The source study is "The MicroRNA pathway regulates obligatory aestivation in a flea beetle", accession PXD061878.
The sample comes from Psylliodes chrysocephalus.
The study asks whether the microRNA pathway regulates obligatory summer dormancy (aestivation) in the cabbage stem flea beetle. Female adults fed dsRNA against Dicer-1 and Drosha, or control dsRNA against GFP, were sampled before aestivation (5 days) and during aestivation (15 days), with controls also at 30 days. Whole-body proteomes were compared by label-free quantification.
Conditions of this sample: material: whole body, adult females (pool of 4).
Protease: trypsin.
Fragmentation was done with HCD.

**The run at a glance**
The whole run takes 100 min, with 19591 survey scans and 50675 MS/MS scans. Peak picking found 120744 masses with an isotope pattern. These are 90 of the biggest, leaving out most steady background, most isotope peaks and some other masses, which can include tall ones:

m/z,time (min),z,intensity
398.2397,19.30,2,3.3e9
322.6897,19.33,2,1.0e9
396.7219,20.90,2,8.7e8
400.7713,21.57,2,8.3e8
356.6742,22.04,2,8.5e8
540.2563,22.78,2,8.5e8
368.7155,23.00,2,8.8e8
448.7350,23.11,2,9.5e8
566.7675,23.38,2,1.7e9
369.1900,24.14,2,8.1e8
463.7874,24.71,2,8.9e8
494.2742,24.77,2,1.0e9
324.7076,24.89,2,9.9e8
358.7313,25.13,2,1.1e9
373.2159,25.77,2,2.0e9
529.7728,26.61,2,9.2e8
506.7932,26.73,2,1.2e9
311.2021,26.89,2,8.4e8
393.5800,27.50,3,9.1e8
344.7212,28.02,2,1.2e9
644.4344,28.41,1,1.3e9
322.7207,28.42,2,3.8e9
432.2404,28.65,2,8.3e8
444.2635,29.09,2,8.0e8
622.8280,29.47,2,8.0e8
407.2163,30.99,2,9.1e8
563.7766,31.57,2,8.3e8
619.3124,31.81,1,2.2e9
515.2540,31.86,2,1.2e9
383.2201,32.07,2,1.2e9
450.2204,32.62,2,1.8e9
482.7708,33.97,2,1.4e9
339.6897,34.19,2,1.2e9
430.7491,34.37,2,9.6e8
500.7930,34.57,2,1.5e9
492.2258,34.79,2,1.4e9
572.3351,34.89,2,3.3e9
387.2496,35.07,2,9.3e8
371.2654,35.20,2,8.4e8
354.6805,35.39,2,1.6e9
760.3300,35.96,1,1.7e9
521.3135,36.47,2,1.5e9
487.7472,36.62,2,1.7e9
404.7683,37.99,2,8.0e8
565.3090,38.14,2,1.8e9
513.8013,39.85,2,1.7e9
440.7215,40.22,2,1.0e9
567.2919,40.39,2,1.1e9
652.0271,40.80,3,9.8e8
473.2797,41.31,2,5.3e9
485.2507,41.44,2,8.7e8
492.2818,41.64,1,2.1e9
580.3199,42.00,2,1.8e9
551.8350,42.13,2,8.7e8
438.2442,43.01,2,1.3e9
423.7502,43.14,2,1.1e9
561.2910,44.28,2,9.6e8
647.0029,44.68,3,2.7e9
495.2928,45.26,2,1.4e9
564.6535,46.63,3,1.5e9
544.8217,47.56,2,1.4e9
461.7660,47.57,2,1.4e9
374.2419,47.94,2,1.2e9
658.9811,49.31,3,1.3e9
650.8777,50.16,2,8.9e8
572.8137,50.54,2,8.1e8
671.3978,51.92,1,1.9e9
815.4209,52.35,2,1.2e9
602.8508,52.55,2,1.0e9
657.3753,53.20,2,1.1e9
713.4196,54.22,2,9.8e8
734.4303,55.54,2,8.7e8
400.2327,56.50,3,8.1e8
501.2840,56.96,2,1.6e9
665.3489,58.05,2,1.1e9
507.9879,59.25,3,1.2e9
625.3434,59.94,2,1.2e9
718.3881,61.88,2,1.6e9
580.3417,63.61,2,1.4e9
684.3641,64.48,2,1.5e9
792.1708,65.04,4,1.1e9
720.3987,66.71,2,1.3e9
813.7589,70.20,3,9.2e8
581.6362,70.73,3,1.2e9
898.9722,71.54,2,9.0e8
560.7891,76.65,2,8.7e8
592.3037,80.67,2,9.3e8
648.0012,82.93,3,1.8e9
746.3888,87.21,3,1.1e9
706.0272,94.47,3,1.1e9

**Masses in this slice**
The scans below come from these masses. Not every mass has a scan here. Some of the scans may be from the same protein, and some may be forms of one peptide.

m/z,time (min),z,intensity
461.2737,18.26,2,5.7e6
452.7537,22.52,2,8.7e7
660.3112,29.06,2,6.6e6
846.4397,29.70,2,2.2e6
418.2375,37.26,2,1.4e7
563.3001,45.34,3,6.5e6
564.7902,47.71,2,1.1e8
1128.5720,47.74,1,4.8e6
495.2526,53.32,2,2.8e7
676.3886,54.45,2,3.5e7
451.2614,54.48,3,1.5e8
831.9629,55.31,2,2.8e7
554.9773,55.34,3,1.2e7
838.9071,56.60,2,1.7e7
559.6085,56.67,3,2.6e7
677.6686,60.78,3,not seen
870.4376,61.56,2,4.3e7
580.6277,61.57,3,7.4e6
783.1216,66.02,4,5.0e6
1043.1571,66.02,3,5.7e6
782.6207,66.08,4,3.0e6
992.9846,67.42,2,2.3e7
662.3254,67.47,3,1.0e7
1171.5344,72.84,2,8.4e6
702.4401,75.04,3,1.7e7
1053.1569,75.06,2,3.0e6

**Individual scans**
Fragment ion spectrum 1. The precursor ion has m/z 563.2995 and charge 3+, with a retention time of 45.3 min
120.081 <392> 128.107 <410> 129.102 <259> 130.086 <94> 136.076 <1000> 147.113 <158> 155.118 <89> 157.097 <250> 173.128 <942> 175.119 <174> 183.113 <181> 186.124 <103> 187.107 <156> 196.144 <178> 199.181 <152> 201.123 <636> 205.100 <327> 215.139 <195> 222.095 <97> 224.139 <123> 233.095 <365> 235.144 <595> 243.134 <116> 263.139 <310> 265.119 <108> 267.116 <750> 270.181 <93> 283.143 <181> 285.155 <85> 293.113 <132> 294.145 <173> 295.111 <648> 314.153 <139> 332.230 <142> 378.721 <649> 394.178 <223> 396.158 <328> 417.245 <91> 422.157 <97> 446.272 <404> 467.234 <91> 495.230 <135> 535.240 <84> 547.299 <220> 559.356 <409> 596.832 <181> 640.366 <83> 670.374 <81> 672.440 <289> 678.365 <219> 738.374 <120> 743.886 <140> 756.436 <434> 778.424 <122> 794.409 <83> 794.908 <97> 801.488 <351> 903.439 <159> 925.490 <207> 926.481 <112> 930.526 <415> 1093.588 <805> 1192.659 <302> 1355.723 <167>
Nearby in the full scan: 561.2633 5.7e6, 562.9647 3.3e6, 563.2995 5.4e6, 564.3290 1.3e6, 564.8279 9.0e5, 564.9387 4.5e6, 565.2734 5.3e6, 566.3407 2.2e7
Fragment assignments:
ion	m/z
y1-H2O	129.102
y1-NH3	130.086
Y immonium	136.076
y1	147.113
a2	173.128
b2-H2O	183.113
internal GK	186.124
b2	201.123
internal TM-CO	205.100
internal EI-CO	215.139
internal TM	233.095
internal YV-CO	235.144
internal EI	243.134
internal YV	263.139
internal YE-CO	265.119
internal MY-CO	267.116
internal ING	285.155
internal YE	293.113
internal MY	295.111
b3-H2O	314.153
y3	332.230
internal MYV	394.178
internal TMY	396.158
internal YEE	422.157
y4	446.272
a4	467.234
b4	495.230
internal YEEI	535.240
y9^2+	547.299
y5	559.356
y10^2+	596.832
y6	672.440
y11^2+	678.365
y12^2+	743.886
y13^2+	794.409
y13^2+ iso1	794.908
y7	801.488
y8	930.526
y9	1093.588
y10	1192.659
y11	1355.723
Likeliest peptide: VTMYVYEEIINGKK as its M+1 isotope (0.99)

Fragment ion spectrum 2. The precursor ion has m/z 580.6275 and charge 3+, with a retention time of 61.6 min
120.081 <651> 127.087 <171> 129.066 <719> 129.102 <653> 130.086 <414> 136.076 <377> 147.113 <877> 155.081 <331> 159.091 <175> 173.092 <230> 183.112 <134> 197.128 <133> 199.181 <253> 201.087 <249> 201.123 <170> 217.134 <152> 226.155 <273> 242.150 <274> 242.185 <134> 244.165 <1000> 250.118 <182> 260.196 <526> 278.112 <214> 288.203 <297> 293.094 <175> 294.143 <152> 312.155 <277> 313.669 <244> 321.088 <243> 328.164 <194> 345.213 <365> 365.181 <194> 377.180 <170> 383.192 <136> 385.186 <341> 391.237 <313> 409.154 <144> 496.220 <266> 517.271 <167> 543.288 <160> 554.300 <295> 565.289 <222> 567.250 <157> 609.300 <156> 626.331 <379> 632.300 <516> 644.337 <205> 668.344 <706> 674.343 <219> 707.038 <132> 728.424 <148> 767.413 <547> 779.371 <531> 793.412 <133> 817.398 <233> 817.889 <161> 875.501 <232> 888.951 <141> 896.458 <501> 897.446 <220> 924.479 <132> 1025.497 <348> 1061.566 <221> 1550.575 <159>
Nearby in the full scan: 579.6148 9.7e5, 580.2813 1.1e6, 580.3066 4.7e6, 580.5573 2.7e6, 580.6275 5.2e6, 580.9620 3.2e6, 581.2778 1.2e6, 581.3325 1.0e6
Fragment assignments:
ion	m/z
F immonium	120.081
y1-H2O	129.102
y1-NH3	130.086
Y immonium	136.076
y1	147.113
b2	242.150
y2-H2O	242.185
y2	260.196
internal VNY	377.180
y3	391.237
internal NYM	409.154
b5	543.288
y4	554.300
b6-H2O	626.331
b6	644.337
y5	668.344
y6	767.413
y7	896.458
y8	1025.497
Likeliest peptide: LQGPFTAEEVNYMLK (0.99)

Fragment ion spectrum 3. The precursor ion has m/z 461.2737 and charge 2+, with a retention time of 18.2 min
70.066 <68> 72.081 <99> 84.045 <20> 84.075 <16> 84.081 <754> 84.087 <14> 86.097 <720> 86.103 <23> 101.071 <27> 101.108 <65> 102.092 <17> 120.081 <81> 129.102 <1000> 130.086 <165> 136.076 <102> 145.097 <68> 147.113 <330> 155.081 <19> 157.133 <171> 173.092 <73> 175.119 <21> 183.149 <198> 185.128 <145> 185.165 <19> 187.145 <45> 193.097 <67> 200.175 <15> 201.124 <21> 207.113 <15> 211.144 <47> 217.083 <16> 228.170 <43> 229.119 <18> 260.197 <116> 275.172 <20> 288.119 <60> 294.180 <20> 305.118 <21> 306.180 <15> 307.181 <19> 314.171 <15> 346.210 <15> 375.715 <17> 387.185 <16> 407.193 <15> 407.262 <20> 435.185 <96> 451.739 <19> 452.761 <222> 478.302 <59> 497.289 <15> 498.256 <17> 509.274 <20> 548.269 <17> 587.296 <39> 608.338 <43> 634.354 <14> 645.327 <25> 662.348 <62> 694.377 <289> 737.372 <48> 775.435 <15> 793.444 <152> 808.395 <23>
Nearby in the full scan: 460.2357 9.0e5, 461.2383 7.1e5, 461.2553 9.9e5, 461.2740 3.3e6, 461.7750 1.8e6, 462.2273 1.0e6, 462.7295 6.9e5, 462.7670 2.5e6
Fragment assignments:
ion	m/z
V immonium	72.081
E-H2O immonium	84.045
K-NH3 immonium	84.081
L/I immonium	86.097
a1	101.108
F immonium	120.081
y1-H2O	129.102
y1-NH3	130.086
y1	147.113
a2	200.175
b2-NH3	211.144
internal SE	217.083
b2	228.170
y2	260.197
internal SEA	288.119
internal VSEA	387.185
y3	407.262
internal SEAF	435.185
prec-NH3^2+	452.761
y4	478.302
b5-NH3	498.256
a6	634.354
b6-NH3	645.327
b6	662.348
y6	694.377
b7	775.435
y7	793.444
Likeliest peptide: KVSEAFIK (0.99)
Likely co-fragmented peptide: LAEVYAQK (2+, m/z 461.26): b2 185.128, y2 275.172, b3 314.171, y3 346.210, y4 509.274, y5 608.338

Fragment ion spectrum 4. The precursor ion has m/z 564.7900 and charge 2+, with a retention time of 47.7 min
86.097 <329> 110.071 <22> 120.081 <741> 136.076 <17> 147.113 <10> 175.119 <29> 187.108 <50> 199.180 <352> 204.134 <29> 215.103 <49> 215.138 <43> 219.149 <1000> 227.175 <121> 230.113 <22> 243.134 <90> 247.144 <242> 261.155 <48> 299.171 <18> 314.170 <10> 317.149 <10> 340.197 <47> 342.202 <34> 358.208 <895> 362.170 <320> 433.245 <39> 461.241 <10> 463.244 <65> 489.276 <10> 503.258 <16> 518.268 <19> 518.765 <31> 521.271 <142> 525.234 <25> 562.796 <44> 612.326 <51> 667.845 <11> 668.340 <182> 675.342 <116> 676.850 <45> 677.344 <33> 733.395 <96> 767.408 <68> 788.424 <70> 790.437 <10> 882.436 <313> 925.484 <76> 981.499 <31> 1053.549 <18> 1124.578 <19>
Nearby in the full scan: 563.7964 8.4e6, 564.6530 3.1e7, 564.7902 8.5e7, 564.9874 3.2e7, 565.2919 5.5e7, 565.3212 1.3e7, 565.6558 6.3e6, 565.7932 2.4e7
Fragment assignments:
ion	m/z
F immonium	120.081
Y immonium	136.076
y1	147.113
y2-NH3	187.108
y2	204.134
internal VD	215.103
a2	219.149
b2	247.144
y3	261.155
internal VDV	314.170
y4-H2O	340.197
y4	358.208
b3	362.170
a4	433.245
b4	461.241
y5	521.271
internal DVFY	525.234
y6	668.340
y7	767.408
y8	882.436
y9	981.499
Likeliest peptide: FVDVFYPGGK (0.99)
Likely co-fragmented peptide: LILEVAQHLGENTVR (3+, m/z 564.65): y1 175.119, b2 227.175, y4 489.276, y6 675.342, y7 788.424, y8 925.484, y9 1053.549, y10 1124.578

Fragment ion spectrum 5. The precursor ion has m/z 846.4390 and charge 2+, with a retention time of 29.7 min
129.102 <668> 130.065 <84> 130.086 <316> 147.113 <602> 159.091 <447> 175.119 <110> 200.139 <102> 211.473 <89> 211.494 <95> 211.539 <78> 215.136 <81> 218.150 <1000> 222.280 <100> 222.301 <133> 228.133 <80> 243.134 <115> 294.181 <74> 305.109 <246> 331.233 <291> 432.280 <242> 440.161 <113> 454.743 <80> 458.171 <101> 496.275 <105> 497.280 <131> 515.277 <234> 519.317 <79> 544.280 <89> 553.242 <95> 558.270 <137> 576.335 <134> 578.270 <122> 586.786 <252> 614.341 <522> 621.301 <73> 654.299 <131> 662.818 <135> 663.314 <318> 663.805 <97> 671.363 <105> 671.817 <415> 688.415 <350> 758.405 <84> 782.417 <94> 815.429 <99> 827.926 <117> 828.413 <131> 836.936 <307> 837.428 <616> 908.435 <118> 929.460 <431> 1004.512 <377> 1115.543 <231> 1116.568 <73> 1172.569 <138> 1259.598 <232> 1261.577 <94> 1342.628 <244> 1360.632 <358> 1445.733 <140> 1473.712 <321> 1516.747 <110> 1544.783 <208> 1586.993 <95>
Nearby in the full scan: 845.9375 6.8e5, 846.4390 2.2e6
Fragment assignments:
ion	m/z
y1-H2O	129.102
y1-NH3	130.086
y1	147.113
W immonium	159.091
y2-H2O	200.139
y2	218.150
y3	331.233
y4	432.280
b4	515.277
y5	519.317
b10^2+	558.270
y6	576.335
b11-NH3^2+	578.270
b11^2+	586.786
b5	614.341
b12-H2O^2+	621.301
b6	671.363
b13-H2O^2+	671.817
b7	758.405
b8	815.429
prec-H2O^2+	836.936
prec-NH3^2+	837.428
b9	929.460
b10	1115.543
b11	1172.569
b12	1259.598
b13-H2O	1342.628
b13	1360.632
a14	1445.733
b14	1473.712
y15-H2O	1516.747
b15	1544.783
Likeliest peptide: RVC[Carbamidomethyl]VVGSGNWGSTIAK as its M+1 isotope (0.99)

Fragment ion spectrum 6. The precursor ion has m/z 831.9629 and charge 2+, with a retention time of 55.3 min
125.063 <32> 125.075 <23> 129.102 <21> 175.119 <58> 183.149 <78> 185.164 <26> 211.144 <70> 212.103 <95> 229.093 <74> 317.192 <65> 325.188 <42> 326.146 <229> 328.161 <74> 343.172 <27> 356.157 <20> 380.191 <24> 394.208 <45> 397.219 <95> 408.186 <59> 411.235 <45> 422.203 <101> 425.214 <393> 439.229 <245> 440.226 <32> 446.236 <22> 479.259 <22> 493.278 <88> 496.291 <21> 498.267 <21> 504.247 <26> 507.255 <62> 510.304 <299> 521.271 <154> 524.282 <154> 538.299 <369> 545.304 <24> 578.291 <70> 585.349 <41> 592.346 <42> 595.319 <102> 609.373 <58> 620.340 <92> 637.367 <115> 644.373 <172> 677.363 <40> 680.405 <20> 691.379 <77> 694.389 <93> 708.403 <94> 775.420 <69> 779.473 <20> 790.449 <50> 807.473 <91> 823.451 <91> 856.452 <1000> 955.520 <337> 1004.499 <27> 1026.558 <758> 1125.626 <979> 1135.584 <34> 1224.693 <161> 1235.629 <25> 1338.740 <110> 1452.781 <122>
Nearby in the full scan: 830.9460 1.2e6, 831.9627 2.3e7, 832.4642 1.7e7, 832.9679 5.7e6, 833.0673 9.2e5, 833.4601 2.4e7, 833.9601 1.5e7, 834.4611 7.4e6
Fragment assignments:
ion	m/z
y1	175.119
a2	183.149
b2	211.144
internal PN	212.103
internal NN	229.093
y3	317.192
b3	325.188
internal PNN	326.146
internal NNV	328.161
a4	411.235
b4-NH3	422.203
internal PNNV	425.214
b4	439.229
y4	446.236
a5	510.304
b5-NH3	521.271
internal PNNVV	524.282
b5	538.299
y5	545.304
internal PNNVVA	595.319
a6	609.373
b6-NH3	620.340
b6	637.367
y6	644.373
a7	680.405
b7-NH3	691.379
b7	708.403
y15^2+	775.420
a8	779.473
b8-NH3	790.449
b8	807.473
prec-NH3^2+	823.451
y8	856.452
y9	955.520
y10	1026.558
y11	1125.626
y12	1224.693
y13	1338.740
y14	1452.781
Likeliest peptide: LPNNVVAVPDVVEAAR (0.99)

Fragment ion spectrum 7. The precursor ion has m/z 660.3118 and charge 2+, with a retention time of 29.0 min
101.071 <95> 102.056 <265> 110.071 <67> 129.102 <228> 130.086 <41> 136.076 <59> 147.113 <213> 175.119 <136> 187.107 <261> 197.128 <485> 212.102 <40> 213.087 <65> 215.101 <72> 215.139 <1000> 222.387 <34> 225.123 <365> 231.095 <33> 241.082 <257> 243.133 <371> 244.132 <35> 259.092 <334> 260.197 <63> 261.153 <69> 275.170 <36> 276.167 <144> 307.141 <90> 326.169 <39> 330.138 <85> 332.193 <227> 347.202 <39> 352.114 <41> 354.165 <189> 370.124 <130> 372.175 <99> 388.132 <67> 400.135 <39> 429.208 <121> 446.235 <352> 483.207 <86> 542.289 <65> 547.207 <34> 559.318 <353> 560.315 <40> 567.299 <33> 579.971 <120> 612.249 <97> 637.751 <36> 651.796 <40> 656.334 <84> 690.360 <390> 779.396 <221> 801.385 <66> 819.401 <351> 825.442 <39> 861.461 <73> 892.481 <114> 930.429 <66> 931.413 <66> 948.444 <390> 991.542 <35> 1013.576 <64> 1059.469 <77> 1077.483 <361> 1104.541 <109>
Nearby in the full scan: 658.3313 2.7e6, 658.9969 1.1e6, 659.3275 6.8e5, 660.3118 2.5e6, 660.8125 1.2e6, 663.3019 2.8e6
Fragment assignments:
ion	m/z
Q immonium	101.071
a1	102.056
y1-H2O	129.102
y1-NH3	130.086
y1	147.113
a2	215.139
b2-H2O	225.123
internal EE-CO	231.095
internal EE-H2O	241.082
b2	243.133
internal EE	259.092
y2	275.170
y3	332.193
b3-H2O	354.165
internal EEE-H2O	370.124
b3	372.175
internal EEE	388.132
y4-NH3	429.208
y4	446.235
b4-H2O	483.207
y5-NH3	542.289
y5	559.318
b5-H2O	612.249
prec-NH3^2+	651.796
y6	690.360
y7-H2O	801.385
y7	819.401
y8-H2O	930.429
y8-NH3	931.413
y8	948.444
y9-H2O	1059.469
y9	1077.483
Likeliest peptide: ELEEEMLNGQK (0.99)

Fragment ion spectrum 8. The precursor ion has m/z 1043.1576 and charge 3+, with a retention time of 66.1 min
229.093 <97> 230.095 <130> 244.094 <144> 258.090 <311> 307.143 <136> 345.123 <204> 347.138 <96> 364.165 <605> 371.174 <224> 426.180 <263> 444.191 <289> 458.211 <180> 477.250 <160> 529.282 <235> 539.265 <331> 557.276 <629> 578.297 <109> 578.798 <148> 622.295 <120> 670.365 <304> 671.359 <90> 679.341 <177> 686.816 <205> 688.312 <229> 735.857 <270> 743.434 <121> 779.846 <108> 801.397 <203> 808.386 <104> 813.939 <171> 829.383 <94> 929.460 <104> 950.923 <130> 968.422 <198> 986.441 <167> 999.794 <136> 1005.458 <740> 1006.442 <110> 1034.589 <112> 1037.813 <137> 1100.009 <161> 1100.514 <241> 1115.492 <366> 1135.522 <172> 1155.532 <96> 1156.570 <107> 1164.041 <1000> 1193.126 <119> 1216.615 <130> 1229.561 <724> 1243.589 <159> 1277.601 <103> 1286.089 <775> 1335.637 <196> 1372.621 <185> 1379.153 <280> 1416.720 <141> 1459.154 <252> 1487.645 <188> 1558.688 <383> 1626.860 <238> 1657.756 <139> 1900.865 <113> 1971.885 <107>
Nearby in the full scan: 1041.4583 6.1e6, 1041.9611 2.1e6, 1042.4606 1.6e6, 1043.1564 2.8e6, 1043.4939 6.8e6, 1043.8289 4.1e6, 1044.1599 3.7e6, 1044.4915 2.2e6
Fragment assignments:
ion	m/z
internal PC[Carbamidomethyl]-CO	230.095
internal NE	244.094
internal PC[Carbamidomethyl]	258.090
y2	307.143
internal PC[Carbamidomethyl]S	345.123
y3-NH3	347.138
y3	364.165
b3	371.174
internal PC[Carbamidomethyl]SV	444.191
b4	458.211
y4	477.250
a5	529.282
b5-H2O	539.265
b5	557.276
y5	578.297
y10^2+	622.295
b6	670.365
y6	679.341
y11^2+	686.816
internal PC[Carbamidomethyl]SVLM	688.312
y13^2+	779.846
b7	801.397
y7	808.386
y14^2+	829.383
b9	929.460
y16^2+	950.923
y8	968.422
y17^2+	986.441
y27^3+	1005.458
y19^2+	1100.009
y19^2+ iso1	1100.514
y9	1115.492
y20^2+	1135.522
y21-NH3^2+	1155.532
b11	1156.570
y21^2+	1164.041
y22^2+	1229.561
y10	1243.589
y23-NH3^2+	1277.601
y23^2+	1286.089
y24^2+	1335.637
y11	1372.621
y25^2+	1379.153
y26^2+	1459.154
y12	1487.645
y13	1558.688
y14	1657.756
y16	1900.865
y17	1971.885
Likeliest peptide: IPC[Carbamidomethyl]SVLMGANLANEVADEKFC[Carbamidomethyl]ETTIGC[Carbamidomethyl]K (0.99)

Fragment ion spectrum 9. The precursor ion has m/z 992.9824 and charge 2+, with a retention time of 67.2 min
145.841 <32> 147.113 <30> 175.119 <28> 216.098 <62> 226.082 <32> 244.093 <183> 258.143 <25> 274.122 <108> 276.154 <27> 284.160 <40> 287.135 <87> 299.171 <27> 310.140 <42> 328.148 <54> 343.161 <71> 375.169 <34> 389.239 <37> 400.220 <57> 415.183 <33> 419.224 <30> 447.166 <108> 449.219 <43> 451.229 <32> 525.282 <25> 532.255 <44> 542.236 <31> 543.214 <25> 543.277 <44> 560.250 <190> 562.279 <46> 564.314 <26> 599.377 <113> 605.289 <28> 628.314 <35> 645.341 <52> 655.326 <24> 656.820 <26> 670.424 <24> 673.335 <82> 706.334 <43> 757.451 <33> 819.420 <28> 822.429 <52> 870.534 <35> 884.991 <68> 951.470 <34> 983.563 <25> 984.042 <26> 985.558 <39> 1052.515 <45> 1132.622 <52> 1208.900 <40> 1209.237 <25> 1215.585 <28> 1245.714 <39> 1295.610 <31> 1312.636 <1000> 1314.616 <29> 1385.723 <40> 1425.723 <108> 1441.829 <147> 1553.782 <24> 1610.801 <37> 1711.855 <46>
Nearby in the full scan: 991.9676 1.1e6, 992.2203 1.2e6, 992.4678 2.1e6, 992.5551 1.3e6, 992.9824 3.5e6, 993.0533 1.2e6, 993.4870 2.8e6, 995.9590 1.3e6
Fragment assignments:
ion	m/z
y1	175.119
b2	274.122
internal TGQ	287.135
internal GQI	299.171
b3	375.169
internal TGQI	400.220
internal C[Carbamidomethyl]TGQ	447.166
a5	532.255
b5-H2O	542.236
b5	560.250
y4	562.279
a6	645.341
b6-H2O	655.326
y10^2+	656.820
b6	673.335
y6	822.429
y7	951.470
y8	1052.515
y9	1215.585
y10-NH3	1295.610
y10	1312.636
y11	1425.723
y12	1553.782
y13	1610.801
y14	1711.855
Likeliest peptide: IC[Carbamidomethyl]TGQIPYTEFINC[Carbamidomethyl]IR (0.99)

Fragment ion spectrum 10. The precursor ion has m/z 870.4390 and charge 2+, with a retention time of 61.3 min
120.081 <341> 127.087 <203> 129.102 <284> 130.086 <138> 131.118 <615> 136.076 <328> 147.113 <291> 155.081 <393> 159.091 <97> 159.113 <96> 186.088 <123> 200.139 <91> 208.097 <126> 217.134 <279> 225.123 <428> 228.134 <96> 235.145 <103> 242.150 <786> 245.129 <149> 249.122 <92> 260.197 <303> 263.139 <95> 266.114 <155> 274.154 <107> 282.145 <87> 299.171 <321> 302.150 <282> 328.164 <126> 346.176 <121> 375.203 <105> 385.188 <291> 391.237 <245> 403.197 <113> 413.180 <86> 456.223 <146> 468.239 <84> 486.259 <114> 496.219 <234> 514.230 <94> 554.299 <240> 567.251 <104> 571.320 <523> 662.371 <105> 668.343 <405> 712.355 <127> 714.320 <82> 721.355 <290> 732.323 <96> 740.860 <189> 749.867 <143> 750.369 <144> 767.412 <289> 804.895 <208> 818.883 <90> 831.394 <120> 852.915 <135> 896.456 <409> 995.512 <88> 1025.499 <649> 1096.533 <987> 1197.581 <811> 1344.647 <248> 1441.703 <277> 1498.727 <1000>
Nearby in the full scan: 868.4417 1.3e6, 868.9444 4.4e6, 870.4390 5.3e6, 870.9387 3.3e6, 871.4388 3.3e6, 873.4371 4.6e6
Same neutral mass as scan 2, in a different charge state and at about the same time. Recurring here: that scan's y1, y2, y3, y4, y5, y6, y7 and y8.
Fragment assignments:
ion	m/z
F immonium	120.081
internal GP-CO	127.087
y1-H2O	129.102
y1-NH3	130.086
Y immonium	136.076
y1	147.113
internal GP	155.081
internal QG	186.088
internal PF-CO	217.134
b2-NH3	225.123
b2	242.150
internal PF	245.129
internal FT	249.122
y2	260.197
b3-NH3	282.145
b3	299.171
internal GPF	302.150
internal PFT-H2O	328.164
internal PFT	346.176
y3	391.237
internal GPFT	403.197
y4	554.299
y5	668.343
y12-H2O^2+	712.355
y12^2+	721.355
y13-H2O^2+	740.860
y13^2+	749.867
y13^2+ iso1	750.369
y6	767.412
y14-H2O^2+	804.895
y7	896.456
y8	1025.499
y9	1096.533
y10	1197.581
y11	1344.647
y12	1441.703
y13	1498.727
Likeliest peptide: LQGPFTAEEVNYMLK (0.99)

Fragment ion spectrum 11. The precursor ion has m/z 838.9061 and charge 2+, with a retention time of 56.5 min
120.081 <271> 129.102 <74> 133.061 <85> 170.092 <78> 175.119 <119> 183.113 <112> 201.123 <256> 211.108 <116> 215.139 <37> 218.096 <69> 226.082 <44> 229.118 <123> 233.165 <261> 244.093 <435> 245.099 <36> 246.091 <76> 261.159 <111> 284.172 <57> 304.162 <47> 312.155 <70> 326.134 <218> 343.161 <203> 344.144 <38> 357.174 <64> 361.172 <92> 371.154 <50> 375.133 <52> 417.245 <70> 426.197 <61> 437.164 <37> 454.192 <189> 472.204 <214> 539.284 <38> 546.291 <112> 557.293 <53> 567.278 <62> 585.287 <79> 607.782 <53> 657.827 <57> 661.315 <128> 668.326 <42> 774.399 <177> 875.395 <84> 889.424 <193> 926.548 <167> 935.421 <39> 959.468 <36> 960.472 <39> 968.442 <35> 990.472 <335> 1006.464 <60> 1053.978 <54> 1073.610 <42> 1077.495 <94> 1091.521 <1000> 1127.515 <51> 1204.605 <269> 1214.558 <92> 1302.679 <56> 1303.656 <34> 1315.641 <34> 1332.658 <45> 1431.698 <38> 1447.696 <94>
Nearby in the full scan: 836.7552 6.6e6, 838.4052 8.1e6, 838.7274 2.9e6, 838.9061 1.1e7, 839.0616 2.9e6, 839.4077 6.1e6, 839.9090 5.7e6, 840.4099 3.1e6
Fragment assignments:
ion	m/z
y1	175.119
a2	201.123
b2-H2O	211.108
internal IT	215.139
b2	229.118
internal DQ	244.093
y2	304.162
b3-H2O	326.134
internal VDQ	343.161
b3	344.144
internal DQI	357.174
y3	417.245
b4-H2O	454.192
b4	472.204
y4	546.291
a5	557.293
b5-H2O	567.278
b5	585.287
y11-H2O^2+	657.827
y5	661.315
b6-H2O	668.326
y6	774.399
y7	889.424
y8	990.472
y9	1091.521
y10	1204.605
y11-NH3	1315.641
y11	1332.658
y12	1447.696
Likeliest peptide: EVDQITTDIDELER as its M+1 isotope (0.90)
Likely co-fragmented peptide: FLFGNSVSYADVHAAC[Carbamidomethyl]EIEQTR (3+, m/z 838.73): b2 261.159, y7 935.421, y8 1006.464, y9 1077.495, y10 1214.558

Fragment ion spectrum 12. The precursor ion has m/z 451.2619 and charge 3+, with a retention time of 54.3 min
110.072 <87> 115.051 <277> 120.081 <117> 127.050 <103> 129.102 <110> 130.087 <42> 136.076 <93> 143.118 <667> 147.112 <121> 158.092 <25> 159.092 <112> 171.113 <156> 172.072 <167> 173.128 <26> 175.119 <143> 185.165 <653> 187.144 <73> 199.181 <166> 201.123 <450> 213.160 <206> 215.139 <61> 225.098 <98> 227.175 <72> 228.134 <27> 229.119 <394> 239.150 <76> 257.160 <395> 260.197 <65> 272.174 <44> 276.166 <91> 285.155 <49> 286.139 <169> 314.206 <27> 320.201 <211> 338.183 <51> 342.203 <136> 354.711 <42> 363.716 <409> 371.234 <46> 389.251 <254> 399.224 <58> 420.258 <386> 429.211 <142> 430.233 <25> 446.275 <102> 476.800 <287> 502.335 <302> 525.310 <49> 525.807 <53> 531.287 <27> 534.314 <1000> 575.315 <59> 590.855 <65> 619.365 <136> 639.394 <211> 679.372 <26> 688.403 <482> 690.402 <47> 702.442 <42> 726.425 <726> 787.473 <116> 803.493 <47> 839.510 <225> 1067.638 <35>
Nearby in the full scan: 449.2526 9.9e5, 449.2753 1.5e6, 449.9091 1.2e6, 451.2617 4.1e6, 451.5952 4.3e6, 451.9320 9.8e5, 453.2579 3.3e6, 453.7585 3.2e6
Fragment assignments:
ion	m/z
H immonium	110.072
b2	115.051
internal GI-CO	143.118
y1-NH3	158.092
internal GI	171.113
b3	172.072
internal IS-CO	173.128
y1	175.119
internal IT-CO	187.144
internal LI-CO	199.181
internal IS	201.123
internal IT	215.139
internal SH	225.098
internal LI	227.175
internal GGI	228.134
internal ID	229.119
a4	257.160
y2	276.166
b4	285.155
internal GID	286.139
internal LIS	314.206
y5^2+	320.201
internal ISH	338.183
internal IDL	342.203
y6-H2O^2+	354.711
y6^2+	363.716
y3	389.251
internal GIDL	399.224
y7^2+	420.258
y8^2+	476.800
y4	502.335
y9-H2O^2+	525.310
y9-H2O^2+ iso1	525.807
y9^2+	534.314
y10^2+	590.855
y11^2+	619.365
y5	639.394
y6	726.425
y7	839.510
Likeliest peptide: GGGIDLISHIITR (0.99)

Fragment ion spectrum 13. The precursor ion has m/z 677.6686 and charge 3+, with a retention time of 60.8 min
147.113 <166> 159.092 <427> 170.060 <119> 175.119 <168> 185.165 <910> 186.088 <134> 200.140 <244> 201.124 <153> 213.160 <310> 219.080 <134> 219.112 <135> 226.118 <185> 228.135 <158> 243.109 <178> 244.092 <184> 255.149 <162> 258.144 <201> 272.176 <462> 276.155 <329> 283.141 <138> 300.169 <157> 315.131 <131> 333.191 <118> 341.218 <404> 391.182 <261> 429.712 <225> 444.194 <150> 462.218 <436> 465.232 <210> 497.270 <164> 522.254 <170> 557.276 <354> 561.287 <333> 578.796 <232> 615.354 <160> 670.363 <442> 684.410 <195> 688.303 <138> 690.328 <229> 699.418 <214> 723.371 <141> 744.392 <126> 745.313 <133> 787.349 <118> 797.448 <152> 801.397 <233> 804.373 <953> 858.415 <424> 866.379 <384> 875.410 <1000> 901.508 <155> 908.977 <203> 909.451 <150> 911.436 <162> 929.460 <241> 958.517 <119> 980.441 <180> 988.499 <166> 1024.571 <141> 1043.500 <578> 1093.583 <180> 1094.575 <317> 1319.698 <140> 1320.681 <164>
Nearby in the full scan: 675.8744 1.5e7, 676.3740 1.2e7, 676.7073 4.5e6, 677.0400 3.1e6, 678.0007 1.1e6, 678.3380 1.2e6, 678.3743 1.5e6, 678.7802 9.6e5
Against scan 8, the neutral mass is about 1096.47 Da lighter. The peaks in common include that scan's b5, b6, b7 and b9. Shifted by that mass: scan 8's y11 to 276.155 (y2 here), y12 to 391.182 (y3 here), y13 to 462.218 (y4 here), y14 to 561.287 (y5 here), y17 to 875.410 (y8 here).
Fragment assignments:
ion	m/z
y1	147.113
internal VL-CO	185.165
internal AN	186.088
internal NL-CO	200.140
internal VL	213.160
internal NL	228.135
internal GAN	243.109
internal NE	244.092
y2-H2O	258.144
y2	276.155
internal ANE	315.131
y3	391.182
internal PC[Carbamidomethyl]SV	444.194
y4	462.218
b5	557.276
y5	561.287
b6	670.363
y6	690.328
y7-NH3	787.349
b7	801.397
y7	804.373
b8	858.415
y8	875.410
b9	929.460
y9	988.499
b10	1043.500
Likeliest peptide: IPC[Carbamidomethyl]SVLMGANLANEVADEK (0.95)

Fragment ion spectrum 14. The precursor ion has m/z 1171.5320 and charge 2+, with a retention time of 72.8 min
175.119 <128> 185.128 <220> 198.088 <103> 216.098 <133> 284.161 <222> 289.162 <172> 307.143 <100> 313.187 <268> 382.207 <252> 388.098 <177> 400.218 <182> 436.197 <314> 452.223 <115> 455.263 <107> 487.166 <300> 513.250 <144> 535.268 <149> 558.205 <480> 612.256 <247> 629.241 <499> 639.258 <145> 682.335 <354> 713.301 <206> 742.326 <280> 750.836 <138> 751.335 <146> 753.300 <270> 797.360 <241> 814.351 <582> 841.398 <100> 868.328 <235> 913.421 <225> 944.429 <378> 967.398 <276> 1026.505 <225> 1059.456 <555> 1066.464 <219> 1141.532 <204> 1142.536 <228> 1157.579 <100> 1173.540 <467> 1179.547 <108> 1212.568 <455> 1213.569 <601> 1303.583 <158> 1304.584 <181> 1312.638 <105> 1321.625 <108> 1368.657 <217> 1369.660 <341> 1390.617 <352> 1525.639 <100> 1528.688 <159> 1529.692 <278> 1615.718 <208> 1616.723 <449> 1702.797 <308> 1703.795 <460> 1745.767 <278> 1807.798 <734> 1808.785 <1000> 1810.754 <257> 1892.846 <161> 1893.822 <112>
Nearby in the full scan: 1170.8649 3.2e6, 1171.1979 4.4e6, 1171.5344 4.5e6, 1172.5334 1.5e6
Fragment assignments:
ion	m/z
y1	175.119
b3-H2O	284.161
y3	289.162
y4	452.223
y5	612.256
y6	713.301
y7	814.351
y8	913.421
y9	1026.505
y10	1141.532
y10 iso1	1142.536
y11	1212.568
y11 iso1	1213.569
y13	1368.657
y13 iso1	1369.660
y14	1528.688
y14 iso1	1529.692
y15	1615.718
y15 iso1	1616.723
Likeliest peptide: LSTFFESC[Carbamidomethyl]GVADLVTTC[Carbamidomethyl]YGGR as its M+2 isotope (0.90)

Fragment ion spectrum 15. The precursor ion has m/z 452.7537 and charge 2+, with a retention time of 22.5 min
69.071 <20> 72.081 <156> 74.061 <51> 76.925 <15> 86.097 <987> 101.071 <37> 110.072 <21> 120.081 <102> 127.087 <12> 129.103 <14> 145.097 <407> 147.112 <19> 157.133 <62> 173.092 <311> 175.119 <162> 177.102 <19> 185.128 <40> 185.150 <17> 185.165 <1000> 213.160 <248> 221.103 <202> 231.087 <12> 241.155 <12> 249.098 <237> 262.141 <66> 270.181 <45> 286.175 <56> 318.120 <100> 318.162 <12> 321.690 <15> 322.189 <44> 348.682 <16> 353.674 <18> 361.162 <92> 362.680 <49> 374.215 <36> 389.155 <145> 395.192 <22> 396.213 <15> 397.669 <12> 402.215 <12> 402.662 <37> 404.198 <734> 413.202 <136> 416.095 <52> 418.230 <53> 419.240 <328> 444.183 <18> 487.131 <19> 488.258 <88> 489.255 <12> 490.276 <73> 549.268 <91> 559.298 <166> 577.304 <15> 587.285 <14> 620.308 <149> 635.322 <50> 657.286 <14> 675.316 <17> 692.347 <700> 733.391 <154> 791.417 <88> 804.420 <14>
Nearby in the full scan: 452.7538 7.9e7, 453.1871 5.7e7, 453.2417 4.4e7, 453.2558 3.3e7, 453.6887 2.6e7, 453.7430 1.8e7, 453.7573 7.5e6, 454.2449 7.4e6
Fragment assignments:
ion	m/z
V immonium	72.081
L/I immonium	86.097
Q immonium	101.071
F immonium	120.081
y1	175.119
a2	185.165
b2	213.160
b3	270.181
y5^2+	318.162
y3	374.215
y7^2+	396.213
y4	488.258
y5	635.322
y6-NH3	675.316
y6	692.347
y7	791.417
Likeliest peptide: IVGFNAQR (0.99)

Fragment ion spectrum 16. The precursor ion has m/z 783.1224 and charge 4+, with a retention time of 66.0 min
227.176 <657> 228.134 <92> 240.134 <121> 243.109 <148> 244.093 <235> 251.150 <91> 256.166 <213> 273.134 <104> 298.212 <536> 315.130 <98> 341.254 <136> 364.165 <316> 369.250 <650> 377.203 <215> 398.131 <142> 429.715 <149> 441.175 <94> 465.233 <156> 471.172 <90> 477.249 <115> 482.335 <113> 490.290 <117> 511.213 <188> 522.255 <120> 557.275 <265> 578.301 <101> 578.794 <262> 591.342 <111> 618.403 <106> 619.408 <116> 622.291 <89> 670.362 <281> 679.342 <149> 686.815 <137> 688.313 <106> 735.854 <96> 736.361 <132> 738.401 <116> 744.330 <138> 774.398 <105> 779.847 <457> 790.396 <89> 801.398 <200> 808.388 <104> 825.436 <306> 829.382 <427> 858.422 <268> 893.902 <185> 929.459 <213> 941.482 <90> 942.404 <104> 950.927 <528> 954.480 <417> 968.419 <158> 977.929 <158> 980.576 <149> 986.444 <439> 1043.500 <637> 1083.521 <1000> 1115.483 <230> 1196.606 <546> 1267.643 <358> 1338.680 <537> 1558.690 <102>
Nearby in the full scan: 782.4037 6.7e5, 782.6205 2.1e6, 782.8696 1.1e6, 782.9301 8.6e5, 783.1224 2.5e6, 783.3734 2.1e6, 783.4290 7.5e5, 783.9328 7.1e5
Fragment assignments:
ion	m/z
internal GAN	243.109
internal ANE	315.130
y3	364.165
y4	477.249
b5	557.275
y5	578.301
y10^2+	622.291
b6	670.362
y6	679.342
y11^2+	686.815
internal PC[Carbamidomethyl]SVLM	688.313
y12^2+	744.330
y13^2+	779.847
b7	801.398
y7	808.388
y14^2+	829.382
b8	858.422
y15^2+	893.902
b9	929.459
y16-NH3^2+	942.404
y16^2+	950.927
y8	968.419
y17-NH3^2+	977.929
y17^2+	986.444
b10	1043.500
y9	1115.483
y13	1558.690
Likeliest peptide: IPC[Carbamidomethyl]SVLMGANLANEVADEKFC[Carbamidomethyl]ETTIGC[Carbamidomethyl]K as its M+2 isotope (0.98)

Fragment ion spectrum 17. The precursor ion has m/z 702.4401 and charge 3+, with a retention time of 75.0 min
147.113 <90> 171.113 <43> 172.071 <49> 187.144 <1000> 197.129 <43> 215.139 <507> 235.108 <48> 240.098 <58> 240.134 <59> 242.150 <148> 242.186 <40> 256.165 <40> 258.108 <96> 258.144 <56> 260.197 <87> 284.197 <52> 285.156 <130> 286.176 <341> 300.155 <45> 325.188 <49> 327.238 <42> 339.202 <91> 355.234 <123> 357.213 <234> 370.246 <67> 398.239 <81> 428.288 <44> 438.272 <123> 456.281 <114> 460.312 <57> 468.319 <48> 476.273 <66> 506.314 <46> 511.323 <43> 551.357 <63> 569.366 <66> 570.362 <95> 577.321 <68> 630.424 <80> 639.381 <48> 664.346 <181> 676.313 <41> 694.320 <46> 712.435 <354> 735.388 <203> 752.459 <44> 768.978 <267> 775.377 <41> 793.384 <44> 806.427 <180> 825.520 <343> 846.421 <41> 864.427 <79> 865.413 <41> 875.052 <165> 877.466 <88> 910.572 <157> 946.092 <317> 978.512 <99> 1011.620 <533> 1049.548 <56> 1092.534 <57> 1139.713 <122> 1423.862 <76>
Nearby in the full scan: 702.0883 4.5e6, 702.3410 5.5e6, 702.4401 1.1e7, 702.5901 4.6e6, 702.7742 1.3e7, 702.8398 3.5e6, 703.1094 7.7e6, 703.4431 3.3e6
Fragment assignments:
ion	m/z
y1	147.113
internal AV	171.113
internal GN	172.071
y3^2+	187.144
b2-H2O	197.129
b2	215.139
internal GLS-H2O	240.134
internal AAV	242.150
y2-H2O	242.186
internal LAA	256.165
internal GLS	258.144
y2	260.197
internal AVL	284.197
internal LGN	285.156
b3	286.176
b4-H2O	339.202
internal LAAV	355.234
b4	357.213
internal LLGN	398.239
a5	428.288
b5-H2O	438.272
b5	456.281
y4	460.312
y10^2+	506.314
b6-H2O	551.357
b6	569.366
y11^2+	570.362
y6	630.424
y14^2+	712.435
y15^2+	768.978
y16^2+	825.520
y17^2+	875.052
y18^2+	910.572
y19^2+	946.092
y10	1011.620
y11	1139.713
y14	1423.862
Likeliest peptide: TLAAVLLGNIKPNAVGLSLIK (0.99)

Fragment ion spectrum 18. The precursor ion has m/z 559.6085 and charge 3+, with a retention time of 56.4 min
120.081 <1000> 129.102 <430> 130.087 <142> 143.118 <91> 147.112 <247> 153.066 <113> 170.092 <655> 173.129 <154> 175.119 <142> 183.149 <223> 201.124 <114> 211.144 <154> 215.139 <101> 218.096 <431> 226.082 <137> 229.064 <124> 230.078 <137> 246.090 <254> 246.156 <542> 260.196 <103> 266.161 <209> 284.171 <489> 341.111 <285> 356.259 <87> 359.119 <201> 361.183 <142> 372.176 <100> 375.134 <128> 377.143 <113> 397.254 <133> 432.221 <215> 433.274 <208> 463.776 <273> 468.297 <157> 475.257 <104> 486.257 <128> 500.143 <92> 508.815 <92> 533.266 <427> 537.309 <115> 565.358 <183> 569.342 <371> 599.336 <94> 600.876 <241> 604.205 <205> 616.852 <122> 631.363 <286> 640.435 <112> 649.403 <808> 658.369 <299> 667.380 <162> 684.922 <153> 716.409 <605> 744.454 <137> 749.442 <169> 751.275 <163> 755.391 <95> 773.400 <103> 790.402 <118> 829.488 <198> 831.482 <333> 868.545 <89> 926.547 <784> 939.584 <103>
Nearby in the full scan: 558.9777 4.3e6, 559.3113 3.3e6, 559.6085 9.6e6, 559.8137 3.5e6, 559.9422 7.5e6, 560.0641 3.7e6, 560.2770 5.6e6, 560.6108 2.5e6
Fragment assignments:
ion	m/z
F immonium	120.081
y1-H2O	129.102
y1-NH3	130.087
y1	147.112
a2	218.096
b2-NH3	229.064
b2	246.090
y2-H2O	266.161
y2	284.171
internal END-H2O	341.111
internal END	359.119
b3	375.134
internal NDF	377.143
y3	397.254
y8^2+	463.776
y4	468.297
y9^2+	537.309
y5	569.342
b5	604.205
y6	716.409
b6	751.275
y7	829.488
y8	926.547
Likeliest peptide: NMENDFPLFTAIHK (0.99)

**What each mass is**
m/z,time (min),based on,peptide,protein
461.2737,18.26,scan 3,KVSEAFIK,Glycerol-3-phosphate dehydrogenase [NAD(+)] (A0A9P0GG49)
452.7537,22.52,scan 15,IVGFNAQR,Glycerol-3-phosphate dehydrogenase [NAD(+)] (A0A9P0GG49)
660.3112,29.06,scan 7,ELEEEMLNGQK,Glycerol-3-phosphate dehydrogenase [NAD(+)] (A0A9P0GG49)
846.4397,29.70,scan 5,RVC[Carbamidomethyl]VVGSGNWGSTIAK as its M+1 isotope,Glycerol-3-phosphate dehydrogenase [NAD(+)] (A0A9P0GG49)
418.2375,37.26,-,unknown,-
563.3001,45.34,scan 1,VTMYVYEEIINGKK as its M+1 isotope,Glycerol-3-phosphate dehydrogenase [NAD(+)] (A0A9P0GG49)
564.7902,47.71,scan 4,FVDVFYPGGK,Glycerol-3-phosphate dehydrogenase [NAD(+)] (A0A9P0GG49)
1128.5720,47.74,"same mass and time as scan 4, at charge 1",FVDVFYPGGK,Glycerol-3-phosphate dehydrogenase [NAD(+)] (A0A9P0GG49)
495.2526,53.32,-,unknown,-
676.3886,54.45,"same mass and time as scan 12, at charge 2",GGGIDLISHIITR,Glycerol-3-phosphate dehydrogenase [NAD(+)] (A0A9P0GG49)
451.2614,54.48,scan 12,GGGIDLISHIITR,Glycerol-3-phosphate dehydrogenase [NAD(+)] (A0A9P0GG49)
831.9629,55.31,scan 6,LPNNVVAVPDVVEAAR,Glycerol-3-phosphate dehydrogenase [NAD(+)] (A0A9P0GG49)
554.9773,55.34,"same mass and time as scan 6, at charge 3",LPNNVVAVPDVVEAAR,Glycerol-3-phosphate dehydrogenase [NAD(+)] (A0A9P0GG49)
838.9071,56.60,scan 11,EVDQITTDIDELER as its M+1 isotope,Tyrosinase copper-binding domain-containing protein (A0A9P0CNQ5)
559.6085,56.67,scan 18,NMENDFPLFTAIHK,Glycerol-3-phosphate dehydrogenase [NAD(+)] (A0A9P0GG49)
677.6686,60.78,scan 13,IPC[Carbamidomethyl]SVLMGANLANEVADEK,Glycerol-3-phosphate dehydrogenase [NAD(+)] (A0A9P0GG49)
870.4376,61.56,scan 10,LQGPFTAEEVNYMLK,Glycerol-3-phosphate dehydrogenase [NAD(+)] (A0A9P0GG49)
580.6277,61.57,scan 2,LQGPFTAEEVNYMLK,Glycerol-3-phosphate dehydrogenase [NAD(+)] (A0A9P0GG49)
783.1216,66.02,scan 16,IPC[Carbamidomethyl]SVLMGANLANEVADEKFC[Carbamidomethyl]ETTIGC[Carbamidomethyl]K as its M+2 isotope,Glycerol-3-phosphate dehydrogenase [NAD(+)] (A0A9P0GG49)
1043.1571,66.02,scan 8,IPC[Carbamidomethyl]SVLMGANLANEVADEKFC[Carbamidomethyl]ETTIGC[Carbamidomethyl]K,Glycerol-3-phosphate dehydrogenase [NAD(+)] (A0A9P0GG49)
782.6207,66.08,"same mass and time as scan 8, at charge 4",IPC[Carbamidomethyl]SVLMGANLANEVADEKFC[Carbamidomethyl]ETTIGC[Carbamidomethyl]K,Glycerol-3-phosphate dehydrogenase [NAD(+)] (A0A9P0GG49)
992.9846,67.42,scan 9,IC[Carbamidomethyl]TGQIPYTEFINC[Carbamidomethyl]IR,Glycerol-3-phosphate dehydrogenase [NAD(+)] (A0A9P0GG49)
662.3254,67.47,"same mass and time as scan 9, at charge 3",IC[Carbamidomethyl]TGQIPYTEFINC[Carbamidomethyl]IR,Glycerol-3-phosphate dehydrogenase [NAD(+)] (A0A9P0GG49)
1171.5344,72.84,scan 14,LSTFFESC[Carbamidomethyl]GVADLVTTC[Carbamidomethyl]YGGR as its M+2 isotope,Glycerol-3-phosphate dehydrogenase [NAD(+)] (A0A9P0GG49)
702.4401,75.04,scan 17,TLAAVLLGNIKPNAVGLSLIK,Glycerol-3-phosphate dehydrogenase [NAD(+)] (A0A9P0GG49)
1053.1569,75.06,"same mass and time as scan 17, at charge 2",TLAAVLLGNIKPNAVGLSLIK,Glycerol-3-phosphate dehydrogenase [NAD(+)] (A0A9P0GG49)

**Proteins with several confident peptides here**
- Scans 1, 2, 3, 4, 5, 6, 7, 8, 9, 10, 12, 13, 14, 15, 16, 17 and 18: 15 peptides of Glycerol-3-phosphate dehydrogenase [NAD(+)] (PSYICH_LOCUS12069, A0A9P0GG49). These scans cover residues 75-98, 106-119, 139-154, 170-190, 197-209, 213-240, 309-339, 342-349, 356-381 and 384-413 of its 438 residues.